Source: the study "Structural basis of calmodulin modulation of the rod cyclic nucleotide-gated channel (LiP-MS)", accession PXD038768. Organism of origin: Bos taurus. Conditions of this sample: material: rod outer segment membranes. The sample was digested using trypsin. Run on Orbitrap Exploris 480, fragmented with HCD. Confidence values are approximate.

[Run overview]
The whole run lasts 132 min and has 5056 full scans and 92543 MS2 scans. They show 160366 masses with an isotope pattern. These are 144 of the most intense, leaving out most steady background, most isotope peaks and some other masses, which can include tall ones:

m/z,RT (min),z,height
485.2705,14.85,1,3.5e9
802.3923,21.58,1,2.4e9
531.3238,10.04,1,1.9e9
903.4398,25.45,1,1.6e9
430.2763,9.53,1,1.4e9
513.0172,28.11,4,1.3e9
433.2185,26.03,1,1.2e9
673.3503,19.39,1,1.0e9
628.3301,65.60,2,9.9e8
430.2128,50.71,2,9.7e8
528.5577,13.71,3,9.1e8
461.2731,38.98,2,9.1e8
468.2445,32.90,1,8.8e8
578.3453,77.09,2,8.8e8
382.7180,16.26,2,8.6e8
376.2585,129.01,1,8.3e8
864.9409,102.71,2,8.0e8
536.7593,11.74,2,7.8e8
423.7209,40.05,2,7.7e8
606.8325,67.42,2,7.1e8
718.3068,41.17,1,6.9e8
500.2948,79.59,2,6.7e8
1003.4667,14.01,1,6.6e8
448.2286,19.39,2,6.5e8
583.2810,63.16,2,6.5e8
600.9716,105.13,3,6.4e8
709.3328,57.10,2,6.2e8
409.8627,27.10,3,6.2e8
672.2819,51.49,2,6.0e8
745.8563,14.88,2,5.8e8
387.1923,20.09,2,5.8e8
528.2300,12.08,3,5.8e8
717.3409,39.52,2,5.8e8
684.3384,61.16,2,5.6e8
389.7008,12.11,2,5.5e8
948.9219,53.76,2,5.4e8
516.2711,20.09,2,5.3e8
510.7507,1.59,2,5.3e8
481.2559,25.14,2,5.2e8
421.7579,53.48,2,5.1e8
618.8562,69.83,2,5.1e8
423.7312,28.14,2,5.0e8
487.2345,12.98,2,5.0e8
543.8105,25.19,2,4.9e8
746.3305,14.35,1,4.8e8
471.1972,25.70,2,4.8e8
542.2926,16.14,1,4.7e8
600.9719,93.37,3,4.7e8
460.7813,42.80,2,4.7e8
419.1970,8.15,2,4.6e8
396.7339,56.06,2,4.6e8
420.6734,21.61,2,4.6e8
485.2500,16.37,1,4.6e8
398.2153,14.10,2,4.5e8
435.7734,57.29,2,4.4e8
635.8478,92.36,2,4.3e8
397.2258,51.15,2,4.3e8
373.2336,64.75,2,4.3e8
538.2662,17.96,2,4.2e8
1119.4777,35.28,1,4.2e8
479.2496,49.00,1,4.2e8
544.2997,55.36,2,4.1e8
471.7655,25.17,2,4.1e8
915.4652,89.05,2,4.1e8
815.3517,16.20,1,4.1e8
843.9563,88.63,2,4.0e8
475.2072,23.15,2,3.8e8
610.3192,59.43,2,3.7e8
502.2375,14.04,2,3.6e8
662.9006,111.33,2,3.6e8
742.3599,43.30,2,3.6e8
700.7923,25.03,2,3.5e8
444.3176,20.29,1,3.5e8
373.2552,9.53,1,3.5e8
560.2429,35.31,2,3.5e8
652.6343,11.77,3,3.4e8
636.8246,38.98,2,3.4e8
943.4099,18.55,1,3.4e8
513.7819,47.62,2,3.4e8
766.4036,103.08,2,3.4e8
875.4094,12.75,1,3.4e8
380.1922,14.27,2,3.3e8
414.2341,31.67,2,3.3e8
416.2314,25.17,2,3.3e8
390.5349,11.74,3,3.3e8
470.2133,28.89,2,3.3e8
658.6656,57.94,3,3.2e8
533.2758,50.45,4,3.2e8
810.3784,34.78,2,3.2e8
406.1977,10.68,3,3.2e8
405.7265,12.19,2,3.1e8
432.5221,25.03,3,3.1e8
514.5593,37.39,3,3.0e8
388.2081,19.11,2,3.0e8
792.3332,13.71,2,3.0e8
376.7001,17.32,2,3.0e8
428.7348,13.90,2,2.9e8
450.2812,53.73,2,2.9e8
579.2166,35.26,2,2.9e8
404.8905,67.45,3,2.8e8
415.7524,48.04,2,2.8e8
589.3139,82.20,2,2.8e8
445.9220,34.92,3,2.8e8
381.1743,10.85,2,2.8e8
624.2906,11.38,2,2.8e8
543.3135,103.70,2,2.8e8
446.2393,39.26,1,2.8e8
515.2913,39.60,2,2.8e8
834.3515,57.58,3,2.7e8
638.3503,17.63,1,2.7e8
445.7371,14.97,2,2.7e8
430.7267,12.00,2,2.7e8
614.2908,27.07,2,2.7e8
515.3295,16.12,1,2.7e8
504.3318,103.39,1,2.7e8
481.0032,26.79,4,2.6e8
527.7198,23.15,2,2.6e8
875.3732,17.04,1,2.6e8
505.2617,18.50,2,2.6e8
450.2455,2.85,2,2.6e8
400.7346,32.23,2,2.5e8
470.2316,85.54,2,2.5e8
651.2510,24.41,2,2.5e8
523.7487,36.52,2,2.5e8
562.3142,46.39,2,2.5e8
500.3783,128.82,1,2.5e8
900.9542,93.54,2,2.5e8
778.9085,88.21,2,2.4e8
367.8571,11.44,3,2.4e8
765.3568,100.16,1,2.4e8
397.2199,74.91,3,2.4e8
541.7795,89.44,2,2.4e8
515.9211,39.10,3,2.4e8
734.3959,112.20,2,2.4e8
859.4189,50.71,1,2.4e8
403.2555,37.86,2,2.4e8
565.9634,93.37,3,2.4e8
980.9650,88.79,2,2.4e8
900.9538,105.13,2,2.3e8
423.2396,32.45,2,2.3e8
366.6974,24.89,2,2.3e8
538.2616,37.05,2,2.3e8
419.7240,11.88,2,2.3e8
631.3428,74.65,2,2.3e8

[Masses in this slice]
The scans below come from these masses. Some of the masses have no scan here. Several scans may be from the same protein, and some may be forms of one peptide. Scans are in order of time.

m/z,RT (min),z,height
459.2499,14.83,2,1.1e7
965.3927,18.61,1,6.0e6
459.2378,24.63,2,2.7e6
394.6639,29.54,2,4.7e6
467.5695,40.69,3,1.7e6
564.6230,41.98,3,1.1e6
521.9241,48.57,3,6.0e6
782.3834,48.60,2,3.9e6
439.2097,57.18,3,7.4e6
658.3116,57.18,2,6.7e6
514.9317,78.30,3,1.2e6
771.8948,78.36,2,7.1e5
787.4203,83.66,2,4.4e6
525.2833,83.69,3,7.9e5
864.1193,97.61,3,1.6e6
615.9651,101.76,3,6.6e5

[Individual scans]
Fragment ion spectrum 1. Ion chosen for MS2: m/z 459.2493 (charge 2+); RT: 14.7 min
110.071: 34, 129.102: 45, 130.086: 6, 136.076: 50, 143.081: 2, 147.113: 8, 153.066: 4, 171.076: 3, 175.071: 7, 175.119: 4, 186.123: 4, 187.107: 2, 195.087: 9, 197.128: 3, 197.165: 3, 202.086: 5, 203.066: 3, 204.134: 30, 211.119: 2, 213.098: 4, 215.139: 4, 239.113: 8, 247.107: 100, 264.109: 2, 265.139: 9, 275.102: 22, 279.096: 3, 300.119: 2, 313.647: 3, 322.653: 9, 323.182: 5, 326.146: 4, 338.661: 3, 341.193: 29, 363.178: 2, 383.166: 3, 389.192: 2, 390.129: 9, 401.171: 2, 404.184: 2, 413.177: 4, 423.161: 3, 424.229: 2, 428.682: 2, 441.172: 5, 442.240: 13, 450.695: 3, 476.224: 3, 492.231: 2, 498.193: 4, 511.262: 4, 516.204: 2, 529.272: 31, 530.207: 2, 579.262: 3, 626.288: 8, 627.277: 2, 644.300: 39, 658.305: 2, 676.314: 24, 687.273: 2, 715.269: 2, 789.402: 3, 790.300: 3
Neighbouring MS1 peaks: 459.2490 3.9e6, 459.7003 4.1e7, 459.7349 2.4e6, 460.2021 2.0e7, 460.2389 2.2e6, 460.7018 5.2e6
First choice: KLPSDTEK (confidence 90%)
Protein: Reticulon (RTN4, F1N405)
Peaks accounted for:
* 129.102 = y1-H2O+
* 676.314 = y6+
* 147.113 = y1+
* 130.086 = y1-NH3+
* 338.661 = y6++
* 789.402 = y7+
* 579.262 = y5+
* 658.305 = y6-H2O+
* 492.231 = y4+

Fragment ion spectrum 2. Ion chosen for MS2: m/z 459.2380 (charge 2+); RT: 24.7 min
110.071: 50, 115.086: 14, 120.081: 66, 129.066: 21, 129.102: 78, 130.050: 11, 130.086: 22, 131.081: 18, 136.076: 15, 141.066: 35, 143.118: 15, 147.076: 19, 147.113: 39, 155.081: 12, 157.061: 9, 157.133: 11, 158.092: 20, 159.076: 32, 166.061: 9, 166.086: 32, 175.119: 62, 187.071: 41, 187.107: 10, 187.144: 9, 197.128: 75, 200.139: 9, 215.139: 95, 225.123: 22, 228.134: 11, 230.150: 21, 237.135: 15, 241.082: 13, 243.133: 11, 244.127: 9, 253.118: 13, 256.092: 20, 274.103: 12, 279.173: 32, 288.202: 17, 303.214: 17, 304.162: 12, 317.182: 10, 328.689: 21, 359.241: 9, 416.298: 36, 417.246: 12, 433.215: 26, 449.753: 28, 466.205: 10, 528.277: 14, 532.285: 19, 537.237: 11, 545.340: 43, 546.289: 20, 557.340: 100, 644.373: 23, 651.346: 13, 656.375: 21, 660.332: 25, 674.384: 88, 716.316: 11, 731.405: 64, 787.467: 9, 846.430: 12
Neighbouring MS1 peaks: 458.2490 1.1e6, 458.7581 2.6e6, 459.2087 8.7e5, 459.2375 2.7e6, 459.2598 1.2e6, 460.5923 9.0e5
First choice: ADSSPTLAR (confidence 99%)
Protein: Reticulon (RTN4, F1N405)
Peaks accounted for:
* 557.340 = y5+
* 731.405 = y7+
* 175.119 = y1+
* 187.071 = b2+
* 279.173 = y5++
* 159.076 = a2+
* 644.373 = y6+
* 256.092 = b3-H2O+
* 158.092 = y1-NH3+
* 274.103 = b3+
* 846.430 = y8+
* 359.241 = y3+

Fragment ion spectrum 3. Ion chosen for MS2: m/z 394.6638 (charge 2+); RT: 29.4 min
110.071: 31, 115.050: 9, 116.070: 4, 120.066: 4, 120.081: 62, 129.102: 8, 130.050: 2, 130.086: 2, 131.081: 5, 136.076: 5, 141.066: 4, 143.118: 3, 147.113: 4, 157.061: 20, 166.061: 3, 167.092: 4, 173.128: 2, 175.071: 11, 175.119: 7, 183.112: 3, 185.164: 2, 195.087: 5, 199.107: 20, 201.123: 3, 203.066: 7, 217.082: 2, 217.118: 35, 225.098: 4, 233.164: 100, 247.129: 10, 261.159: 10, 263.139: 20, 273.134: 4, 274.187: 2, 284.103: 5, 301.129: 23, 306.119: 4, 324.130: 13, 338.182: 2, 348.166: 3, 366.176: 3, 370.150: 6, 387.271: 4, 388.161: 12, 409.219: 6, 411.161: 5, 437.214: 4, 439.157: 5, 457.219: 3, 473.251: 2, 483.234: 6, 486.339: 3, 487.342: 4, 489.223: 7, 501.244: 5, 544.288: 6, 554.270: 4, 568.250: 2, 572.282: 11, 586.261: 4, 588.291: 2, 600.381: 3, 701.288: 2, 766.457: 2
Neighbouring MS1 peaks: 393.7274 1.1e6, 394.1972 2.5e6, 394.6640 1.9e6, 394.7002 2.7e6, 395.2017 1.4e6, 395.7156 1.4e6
First choice: SDEGHPF (confidence 65%)
Protein: Reticulon (RTN4, F1N405), if the peptide is right
Peaks accounted for:
* 120.081 = imm. F
* 110.071 = imm. H
* 263.139 = y2+
* 324.130 = internal EGH
* 175.071 = a2+
* 203.066 = b2+
* 439.157 = internal DEGH
* 306.119 = internal EGH-H2O
* 586.261 = y5+
* 457.219 = y4+
* 701.288 = y6+
* 568.250 = y5-H2O+

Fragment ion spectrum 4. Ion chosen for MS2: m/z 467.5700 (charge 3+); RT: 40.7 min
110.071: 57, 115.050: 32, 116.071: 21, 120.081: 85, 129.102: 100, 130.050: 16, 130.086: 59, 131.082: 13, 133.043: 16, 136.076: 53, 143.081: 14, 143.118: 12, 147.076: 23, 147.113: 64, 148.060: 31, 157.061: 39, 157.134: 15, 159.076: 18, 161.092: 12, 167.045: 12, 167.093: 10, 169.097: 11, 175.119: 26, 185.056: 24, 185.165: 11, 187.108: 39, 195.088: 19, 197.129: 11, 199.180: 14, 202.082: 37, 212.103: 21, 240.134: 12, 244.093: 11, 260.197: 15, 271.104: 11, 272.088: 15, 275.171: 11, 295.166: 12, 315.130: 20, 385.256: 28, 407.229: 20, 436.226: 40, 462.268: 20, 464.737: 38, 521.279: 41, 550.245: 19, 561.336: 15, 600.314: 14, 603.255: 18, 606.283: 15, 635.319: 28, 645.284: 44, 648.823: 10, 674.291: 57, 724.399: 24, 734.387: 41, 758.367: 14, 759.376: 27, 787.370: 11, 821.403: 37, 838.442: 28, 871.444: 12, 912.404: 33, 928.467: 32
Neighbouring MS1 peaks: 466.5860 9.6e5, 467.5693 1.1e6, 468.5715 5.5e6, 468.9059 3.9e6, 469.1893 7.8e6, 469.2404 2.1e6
First choice: SNSALGHVNC[Carbamidomethyl]TIK (confidence 99%)
Protein: Reticulon (RTN4, F1N405)
Peaks accounted for:
* 129.102 = y1-H2O+
* 147.113 = y1+
* 130.086 = y1-NH3+
* 110.071 = imm. H
* 521.279 = y4+
* 734.387 = y6+
* 436.226 = y7++
* 464.737 = y8++
* 202.082 = b2+
* 928.467 = y8+
* 635.319 = y5+
* 185.056 = b2-NH3+
* 133.043 = imm. C(cam)
* 260.197 = y2+
* 272.088 = b3-NH3+
* 600.314 = y11++
* 871.444 = y7+
* 271.104 = b3-H2O+
* 648.823 = y12-NH3++

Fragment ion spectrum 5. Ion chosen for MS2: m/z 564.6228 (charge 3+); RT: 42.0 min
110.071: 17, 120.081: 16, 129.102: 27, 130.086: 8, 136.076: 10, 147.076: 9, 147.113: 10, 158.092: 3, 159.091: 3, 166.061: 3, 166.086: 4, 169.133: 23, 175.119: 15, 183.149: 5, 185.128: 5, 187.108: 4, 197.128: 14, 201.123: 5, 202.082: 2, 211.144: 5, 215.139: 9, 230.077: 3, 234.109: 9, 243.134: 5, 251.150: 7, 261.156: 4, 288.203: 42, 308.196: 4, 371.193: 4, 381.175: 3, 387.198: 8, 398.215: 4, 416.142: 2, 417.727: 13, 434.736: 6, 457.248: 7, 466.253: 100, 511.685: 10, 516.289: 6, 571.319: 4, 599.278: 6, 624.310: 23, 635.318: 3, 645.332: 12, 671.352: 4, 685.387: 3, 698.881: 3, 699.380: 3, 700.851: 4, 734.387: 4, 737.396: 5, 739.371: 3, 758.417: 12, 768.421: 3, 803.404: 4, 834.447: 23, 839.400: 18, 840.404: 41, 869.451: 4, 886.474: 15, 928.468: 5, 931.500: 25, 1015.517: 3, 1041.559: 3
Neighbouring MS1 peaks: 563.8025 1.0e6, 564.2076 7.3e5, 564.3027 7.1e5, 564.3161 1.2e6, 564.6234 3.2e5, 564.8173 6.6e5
Against scan 4, this peptide measures about 291.16 Da heavier. Shared peaks include that scan's y1+, y5+, y6+ and y8+.
First choice: KYSNSALGHVNC[Carbamidomethyl]TIK (confidence 90%)
Protein: Reticulon (RTN4, F1N405)
Peaks accounted for:
* 129.102 = y1-H2O+
* 110.071 = imm. H
* 147.113 = y1+
* 136.076 = imm. Y
* 130.086 = y1-NH3+
* 928.468 = y8+
* 734.387 = y6+
* 803.404 = b8-H2O+
* 700.851 = y13++
* 635.318 = y5+
* 1041.559 = y9+

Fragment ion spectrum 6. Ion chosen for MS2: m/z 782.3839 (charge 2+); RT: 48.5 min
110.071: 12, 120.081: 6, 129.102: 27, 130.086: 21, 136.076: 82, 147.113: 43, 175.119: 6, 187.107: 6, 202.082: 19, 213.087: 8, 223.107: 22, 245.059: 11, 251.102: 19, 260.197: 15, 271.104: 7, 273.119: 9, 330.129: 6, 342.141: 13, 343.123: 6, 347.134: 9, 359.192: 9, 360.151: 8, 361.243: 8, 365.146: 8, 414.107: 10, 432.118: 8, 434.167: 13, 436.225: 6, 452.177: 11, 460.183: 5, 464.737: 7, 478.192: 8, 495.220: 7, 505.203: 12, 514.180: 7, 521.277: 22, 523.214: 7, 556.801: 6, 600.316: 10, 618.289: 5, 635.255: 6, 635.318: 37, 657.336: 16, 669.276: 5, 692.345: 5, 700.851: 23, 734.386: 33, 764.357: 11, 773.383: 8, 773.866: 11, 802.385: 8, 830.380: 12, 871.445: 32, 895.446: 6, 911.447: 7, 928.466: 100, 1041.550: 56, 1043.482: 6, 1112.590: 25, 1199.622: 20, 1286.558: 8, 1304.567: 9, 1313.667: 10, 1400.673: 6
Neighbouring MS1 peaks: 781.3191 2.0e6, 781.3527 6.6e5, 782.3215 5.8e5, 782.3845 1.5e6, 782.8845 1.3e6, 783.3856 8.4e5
Compared with scan 5, the neutral mass is about 128.09 Da lighter. The peaks in common include that scan's y1+, y5+, y6+, y8+, y9+ and y13++.
First choice: YSNSALGHVNC[Carbamidomethyl]TIK (confidence 99%)
Protein: Reticulon (RTN4, F1N405)
Peaks accounted for:
* 928.466 = y8+
* 136.076 = imm. Y
* 1041.550 = y9+
* 147.113 = y1+
* 635.318 = y5+
* 734.386 = y6+
* 871.445 = y7+
* 129.102 = y1-H2O+
* 1112.590 = y10+
* 700.851 = y13++
* 521.277 = y4+
* 223.107 = a2+
* 130.086 = y1-NH3+
* 1199.622 = y11+
* 251.102 = b2+
* 202.082 = internal SN
* 657.336 = y12++
* 260.197 = y2+
* 434.167 = b4-H2O+
* 505.203 = b5-H2O+
* 830.380 = b8+
* 110.071 = imm. H
* 773.866 = p-NH3++
* 452.177 = b4+
* 600.316 = y11++
* 1313.667 = y12+
* 273.119 = internal NSA
* 1304.567 = b12+
* 347.134 = b3-H2O+
* 802.385 = a8+
* 773.383 = p-H2O++
* 365.146 = b3+
* 360.151 = internal SNSA
* 1286.558 = b12-H2O+
* 361.243 = y3+
* 495.220 = a5+
* 523.214 = b5+
* 464.737 = y8++
* 436.225 = y7++
* 556.801 = y10++
* 1043.482 = b10+
* 618.289 = b6-H2O+

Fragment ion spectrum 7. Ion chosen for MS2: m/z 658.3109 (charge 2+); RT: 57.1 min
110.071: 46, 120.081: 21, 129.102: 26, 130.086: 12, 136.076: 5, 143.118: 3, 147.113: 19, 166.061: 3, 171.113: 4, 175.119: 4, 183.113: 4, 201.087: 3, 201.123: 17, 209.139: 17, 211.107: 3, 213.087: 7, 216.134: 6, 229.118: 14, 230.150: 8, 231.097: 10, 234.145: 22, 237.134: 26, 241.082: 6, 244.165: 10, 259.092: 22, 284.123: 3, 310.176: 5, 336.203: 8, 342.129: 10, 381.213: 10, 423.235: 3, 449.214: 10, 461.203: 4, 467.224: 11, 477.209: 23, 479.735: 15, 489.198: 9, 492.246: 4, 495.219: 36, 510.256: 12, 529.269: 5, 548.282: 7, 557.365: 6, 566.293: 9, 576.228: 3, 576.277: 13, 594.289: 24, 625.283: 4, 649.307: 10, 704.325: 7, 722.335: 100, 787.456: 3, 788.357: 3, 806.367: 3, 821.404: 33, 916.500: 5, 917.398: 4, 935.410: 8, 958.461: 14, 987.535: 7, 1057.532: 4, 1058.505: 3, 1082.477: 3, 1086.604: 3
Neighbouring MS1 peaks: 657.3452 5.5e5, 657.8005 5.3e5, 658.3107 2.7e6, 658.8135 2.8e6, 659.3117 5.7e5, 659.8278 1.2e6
First choice: EEVHVPDEFSK (confidence 99%)
Protein: Reticulon (RTN4, F1N405)
Peaks accounted for:
* 722.335 = y6+
* 110.071 = imm. H
* 495.219 = b4+
* 821.404 = y7+
* 237.134 = internal VH
* 129.102 = y1-H2O+
* 594.289 = b5+
* 477.209 = b4-H2O+
* 234.145 = y2+
* 259.092 = b2+
* 120.081 = imm. F
* 147.113 = y1+
* 209.139 = internal VH-CO
* 201.123 = internal EV-CO
* 479.735 = y8++
* 229.118 = internal EV
* 958.461 = y8+
* 576.277 = b5-H2O+
* 130.086 = y1-NH3+
* 510.256 = y4+
* 467.224 = a4+
* 342.129 = internal PDE
* 381.213 = y3+
* 649.307 = p-H2O++
* 449.214 = internal HVPD
* 231.097 = a2+
* 489.198 = internal PDEF
* 566.293 = a5+
* 935.410 = b8+
* 336.203 = internal VHV
* 213.087 = internal PD
* 704.325 = y6-H2O+
* 241.082 = b2-H2O+
* 216.134 = y2-H2O+
* 529.269 = y9++
* 625.283 = y5+
* 492.246 = y4-H2O+
* 917.398 = b8-H2O+
* 1057.532 = y9+
* 576.228 = internal PDEFS
* 806.367 = b7+
* 211.107 = internal EV-H2O
* 1082.477 = b9+
* 788.357 = b7-H2O+

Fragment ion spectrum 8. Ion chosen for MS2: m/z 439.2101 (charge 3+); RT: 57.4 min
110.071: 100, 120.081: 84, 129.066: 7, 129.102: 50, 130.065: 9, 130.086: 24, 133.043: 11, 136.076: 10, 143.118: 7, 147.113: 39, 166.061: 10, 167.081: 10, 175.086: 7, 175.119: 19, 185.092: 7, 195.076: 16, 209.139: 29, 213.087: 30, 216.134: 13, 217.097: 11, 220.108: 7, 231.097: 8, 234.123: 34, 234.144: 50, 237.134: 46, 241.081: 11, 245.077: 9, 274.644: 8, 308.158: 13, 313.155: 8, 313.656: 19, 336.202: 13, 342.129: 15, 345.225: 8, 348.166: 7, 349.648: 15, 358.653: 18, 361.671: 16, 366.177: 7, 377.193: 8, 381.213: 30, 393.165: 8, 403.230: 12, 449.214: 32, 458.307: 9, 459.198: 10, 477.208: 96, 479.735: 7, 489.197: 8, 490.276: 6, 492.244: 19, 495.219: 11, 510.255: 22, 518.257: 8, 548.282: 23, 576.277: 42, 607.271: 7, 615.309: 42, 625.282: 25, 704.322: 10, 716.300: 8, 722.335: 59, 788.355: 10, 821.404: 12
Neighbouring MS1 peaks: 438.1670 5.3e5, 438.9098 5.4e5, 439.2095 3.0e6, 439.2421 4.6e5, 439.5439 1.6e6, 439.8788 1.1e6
The same neutral mass as scan 7, at another charge and at about the same time. The peaks in common include scan 7's y1+, y2+, y3+, y4+, y5+, y6+, y7+ and y8++.
First choice: EEVHVPDEFSK (confidence 99%)
Protein: Reticulon (RTN4, F1N405)
Peaks accounted for:
* 110.071 = imm. H
* 477.208 = b4-H2O+
* 120.081 = imm. F
* 722.335 = y6+
* 129.102 = y1-H2O+
* 234.144 = y2+
* 237.134 = internal VH
* 576.277 = b5-H2O+
* 147.113 = y1+
* 449.214 = internal HVPD
* 381.213 = y3+
* 213.087 = internal PD
* 209.139 = internal VH-CO
* 625.282 = y5+
* 130.086 = y1-NH3+
* 510.255 = y4+
* 492.244 = y4-H2O+
* 361.671 = y6++
* 342.129 = internal PDE
* 336.202 = internal VHV
* 216.134 = y2-H2O+
* 821.404 = y7+
* 241.081 = b2-H2O+
* 495.219 = b4+
* 459.198 = b8-H2O++
* 704.322 = y6-H2O+
* 788.355 = b7-H2O+
* 245.077 = internal DE
* 489.197 = internal PDEF
* 231.097 = a2+
* 366.177 = internal EVH
* 479.735 = y8++
* 607.271 = y5-H2O+
* 185.092 = internal PD-CO
* 348.166 = internal EVH-H2O

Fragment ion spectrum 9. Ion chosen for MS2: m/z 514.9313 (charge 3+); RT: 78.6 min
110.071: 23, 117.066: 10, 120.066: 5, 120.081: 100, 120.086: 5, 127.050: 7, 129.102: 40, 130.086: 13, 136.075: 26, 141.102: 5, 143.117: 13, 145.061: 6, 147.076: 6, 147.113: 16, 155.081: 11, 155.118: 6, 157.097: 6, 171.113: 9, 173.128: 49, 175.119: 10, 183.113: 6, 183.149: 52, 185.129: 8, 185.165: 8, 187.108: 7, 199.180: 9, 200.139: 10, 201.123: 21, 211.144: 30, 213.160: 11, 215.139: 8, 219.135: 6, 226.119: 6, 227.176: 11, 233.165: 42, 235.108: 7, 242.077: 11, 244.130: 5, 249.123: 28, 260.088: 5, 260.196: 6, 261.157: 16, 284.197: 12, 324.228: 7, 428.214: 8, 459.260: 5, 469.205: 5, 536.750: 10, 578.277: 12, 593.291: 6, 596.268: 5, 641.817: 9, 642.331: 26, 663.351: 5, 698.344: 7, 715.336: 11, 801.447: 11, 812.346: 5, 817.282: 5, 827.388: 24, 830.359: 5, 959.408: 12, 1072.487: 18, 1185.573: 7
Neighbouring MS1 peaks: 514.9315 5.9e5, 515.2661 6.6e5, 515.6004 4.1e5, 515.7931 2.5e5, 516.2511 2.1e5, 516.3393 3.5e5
First choice: IFPLLEDHTSENK (confidence 99%)
Protein: Reticulon (RTN4, F1N405)
Peaks accounted for:
* 120.081 = imm. F
* 233.165 = a2+
* 129.102 = y1-H2O+
* 110.071 = imm. H
* 1072.487 = y9+
* 147.113 = y1+
* 261.157 = b2+
* 130.086 = y1-NH3+
* 959.408 = y8+
* 578.277 = y5+
* 715.336 = y6+
* 536.750 = y9++
* 641.817 = b11++
* 428.214 = y11+++
* 1185.573 = y10+
* 324.228 = internal PLL
* 593.291 = y10++
* 244.130 = y2-NH3+
* 812.346 = y7-H2O+
* 830.359 = y7+

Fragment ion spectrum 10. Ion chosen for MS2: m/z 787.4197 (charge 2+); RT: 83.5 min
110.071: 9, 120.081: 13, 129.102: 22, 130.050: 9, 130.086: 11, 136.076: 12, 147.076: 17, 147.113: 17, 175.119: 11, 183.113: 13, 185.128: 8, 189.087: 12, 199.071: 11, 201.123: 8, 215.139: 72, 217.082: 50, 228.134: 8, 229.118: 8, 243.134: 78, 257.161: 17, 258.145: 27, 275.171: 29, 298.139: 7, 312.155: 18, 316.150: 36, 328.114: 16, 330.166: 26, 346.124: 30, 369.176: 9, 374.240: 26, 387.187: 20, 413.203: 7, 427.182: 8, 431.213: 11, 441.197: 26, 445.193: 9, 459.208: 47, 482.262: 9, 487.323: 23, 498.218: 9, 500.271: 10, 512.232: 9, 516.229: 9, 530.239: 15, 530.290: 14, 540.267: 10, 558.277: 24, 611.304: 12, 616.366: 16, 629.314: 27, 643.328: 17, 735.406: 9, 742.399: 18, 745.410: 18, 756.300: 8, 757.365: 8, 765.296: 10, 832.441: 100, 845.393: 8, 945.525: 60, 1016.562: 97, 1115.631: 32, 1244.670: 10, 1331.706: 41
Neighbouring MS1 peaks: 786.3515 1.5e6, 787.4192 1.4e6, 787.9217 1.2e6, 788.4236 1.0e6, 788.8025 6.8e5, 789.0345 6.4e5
First choice: LESEVAISEELVQK (confidence 99%)
Protein: Reticulon (RTN4, F1N405)
Peaks accounted for:
* 832.441 = y7+
* 1016.562 = y9+
* 243.134 = b2+
* 215.139 = a2+
* 945.525 = y8+
* 217.082 = internal ES
* 459.208 = b4+
* 1331.706 = y12+
* 316.150 = internal SEV
* 1115.631 = y10+
* 346.124 = internal ESE
* 275.171 = y2+
* 629.314 = b6+
* 258.145 = y2-NH3+
* 374.240 = y3+
* 441.197 = b4-H2O+
* 330.166 = b3+
* 558.277 = b5+
* 487.323 = y4+
* 129.102 = y1-H2O+
* 387.187 = internal SEVA
* 742.399 = b7+
* 745.410 = y6+
* 312.155 = b3-H2O+
* 147.113 = y1+
* 257.161 = y2-H2O+
* 328.114 = internal ESE-H2O
* 616.366 = y5+
* 183.113 = internal IS-H2O
* 189.087 = internal ES-CO
* 611.304 = b6-H2O+
* 431.213 = a4+
* 199.071 = internal ES-H2O
* 130.086 = y1-NH3+
* 500.271 = y9-NH3++
* 1244.670 = y11+
* 540.267 = b5-H2O+
* 445.193 = internal ESEV
* 201.123 = internal IS
* 229.118 = internal EV
* 185.128 = internal AI
* 228.134 = internal VQ
* 298.139 = internal SEV-H2O

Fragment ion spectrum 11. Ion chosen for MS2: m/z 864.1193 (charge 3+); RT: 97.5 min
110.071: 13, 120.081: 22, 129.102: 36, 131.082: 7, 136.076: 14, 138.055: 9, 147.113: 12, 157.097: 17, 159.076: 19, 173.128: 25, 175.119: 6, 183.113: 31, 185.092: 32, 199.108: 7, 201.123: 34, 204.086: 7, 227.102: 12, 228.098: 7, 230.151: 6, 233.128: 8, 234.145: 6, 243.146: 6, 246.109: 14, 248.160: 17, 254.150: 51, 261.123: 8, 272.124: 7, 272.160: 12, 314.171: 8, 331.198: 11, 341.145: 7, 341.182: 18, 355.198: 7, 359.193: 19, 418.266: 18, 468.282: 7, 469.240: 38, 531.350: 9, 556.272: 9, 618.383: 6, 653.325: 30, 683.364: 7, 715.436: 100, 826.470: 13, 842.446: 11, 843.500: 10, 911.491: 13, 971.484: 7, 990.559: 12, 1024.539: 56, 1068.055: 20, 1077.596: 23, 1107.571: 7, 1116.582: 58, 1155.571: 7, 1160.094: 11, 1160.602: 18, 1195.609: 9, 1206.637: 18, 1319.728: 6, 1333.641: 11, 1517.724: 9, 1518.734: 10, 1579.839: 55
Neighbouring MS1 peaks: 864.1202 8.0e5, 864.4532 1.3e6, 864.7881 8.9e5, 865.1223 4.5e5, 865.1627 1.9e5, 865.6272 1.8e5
First choice: LSASPSPEGGKPYLESFQPSLGITK (confidence 99%)
Protein: Reticulon (RTN4, F1N405)
Peaks accounted for:
* 715.436 = y7+
* 1116.582 = y21++
* 1024.539 = y19++
* 1579.839 = y14+
* 254.150 = b3-H2O+
* 469.240 = internal PEGGK
* 129.102 = y1-H2O+
* 201.123 = b2+
* 185.092 = internal SP
* 183.113 = b2-H2O+
* 173.128 = a2+
* 1077.596 = y10+
* 120.081 = imm. F
* 1068.055 = y20++
* 159.076 = internal SA
* 359.193 = b4+
* 418.266 = y4+
* 1206.637 = y11+
* 341.182 = b4-H2O+
* 1160.602 = y22++ M+1
* 157.097 = internal SP-CO
* 248.160 = y2+
* 246.109 = internal SAS
* 136.076 = imm. Y
* 826.470 = y8-NH3+
* 911.491 = y17++
* 272.160 = b3+
* 990.559 = y9+
* 227.102 = internal PE
* 147.113 = y1+
* 1160.094 = y22++
* 331.198 = a4+
* 843.500 = y8+
* 531.350 = y5+
* 1195.609 = y23++
* 233.128 = internal PY-CO
* 261.123 = internal PY
* 341.145 = internal PEGG
* 272.124 = internal SPS
* 228.098 = internal SAS-H2O
* 355.198 = internal PSLG
* 1107.571 = y21-H2O++
* 468.282 = internal PSLGI
* 199.108 = internal PE-CO
* 131.082 = internal SA-CO
* 230.151 = y2-H2O+
* 1319.728 = y12+
* 618.383 = y6+
* 243.146 = internal GGK

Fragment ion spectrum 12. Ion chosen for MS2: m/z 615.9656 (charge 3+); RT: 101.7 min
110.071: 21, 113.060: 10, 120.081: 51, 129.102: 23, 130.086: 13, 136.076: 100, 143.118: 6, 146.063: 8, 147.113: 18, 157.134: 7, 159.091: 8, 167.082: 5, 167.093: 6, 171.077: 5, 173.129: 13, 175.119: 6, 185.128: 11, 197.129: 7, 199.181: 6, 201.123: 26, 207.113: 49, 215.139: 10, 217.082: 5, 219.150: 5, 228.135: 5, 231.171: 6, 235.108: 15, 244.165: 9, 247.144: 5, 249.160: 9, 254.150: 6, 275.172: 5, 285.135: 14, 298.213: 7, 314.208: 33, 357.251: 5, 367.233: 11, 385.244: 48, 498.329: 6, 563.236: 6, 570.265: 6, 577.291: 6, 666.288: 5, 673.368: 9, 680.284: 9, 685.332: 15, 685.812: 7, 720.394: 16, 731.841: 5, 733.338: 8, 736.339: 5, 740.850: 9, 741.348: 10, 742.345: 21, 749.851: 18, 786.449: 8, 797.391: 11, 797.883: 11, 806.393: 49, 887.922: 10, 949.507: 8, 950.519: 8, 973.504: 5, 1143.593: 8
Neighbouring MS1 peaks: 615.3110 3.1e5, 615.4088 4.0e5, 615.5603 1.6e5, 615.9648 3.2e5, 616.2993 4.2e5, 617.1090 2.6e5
First choice: AYLESEVAISEELVQK, carrying a calcium ion in place of two protons (+37.947 Da) at an undetermined site (confidence 90%)
Protein: Reticulon (RTN4, F1N405)
Peaks accounted for:
* 136.076 = imm. Y
* 806.393 = y14++
* 207.113 = a2+
* 129.102 = y1-H2O+
* 147.113 = y1+
* 749.851 = y13++
* 235.108 = b2+
* 685.332 = y12++
* 130.086 = y1-NH3+
* 797.391 = y14-H2O++
* 797.883 = y14-NH3++
* 887.922 = y15++
* 741.348 = y13-H2O++ M+1
* 244.165 = y4++
* 740.850 = y13-H2O++
* 577.291 = y10++
* 275.172 = y2+

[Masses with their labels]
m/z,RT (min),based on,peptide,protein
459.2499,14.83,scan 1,KLPSDTEK,RTN4
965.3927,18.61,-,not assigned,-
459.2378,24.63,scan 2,ADSSPTLAR,RTN4
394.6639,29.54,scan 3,SDEGHPF (uncertain),"RTN4, if the peptide is right"
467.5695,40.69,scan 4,SNSALGHVNC[Carbamidomethyl]TIK,RTN4
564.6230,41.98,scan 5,KYSNSALGHVNC[Carbamidomethyl]TIK,RTN4
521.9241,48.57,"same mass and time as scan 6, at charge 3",YSNSALGHVNC[Carbamidomethyl]TIK,RTN4
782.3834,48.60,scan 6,YSNSALGHVNC[Carbamidomethyl]TIK,RTN4
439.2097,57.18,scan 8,EEVHVPDEFSK,RTN4
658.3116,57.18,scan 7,EEVHVPDEFSK,RTN4
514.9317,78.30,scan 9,IFPLLEDHTSENK,RTN4
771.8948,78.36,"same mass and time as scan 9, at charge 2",IFPLLEDHTSENK,RTN4
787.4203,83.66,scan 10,LESEVAISEELVQK,RTN4
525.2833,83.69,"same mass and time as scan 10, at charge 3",LESEVAISEELVQK,RTN4
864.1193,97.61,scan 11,LSASPSPEGGKPYLESFQPSLGITK,RTN4
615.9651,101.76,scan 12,"AYLESEVAISEELVQK plus a calcium ion in place of two protons (+37.947 Da), site not determined",RTN4

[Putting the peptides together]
- Scans 1, 2, 4, 5, 6, 7, 8, 9, 10, 11 and 12: 10 peptides of Reticulon (RTN4, F1N405). These scans cover residues 487-499, 797-821, 889-897, 938-948, 988-995 and 1083-1112 of its 1230 residues. Scan 3 may belong here too.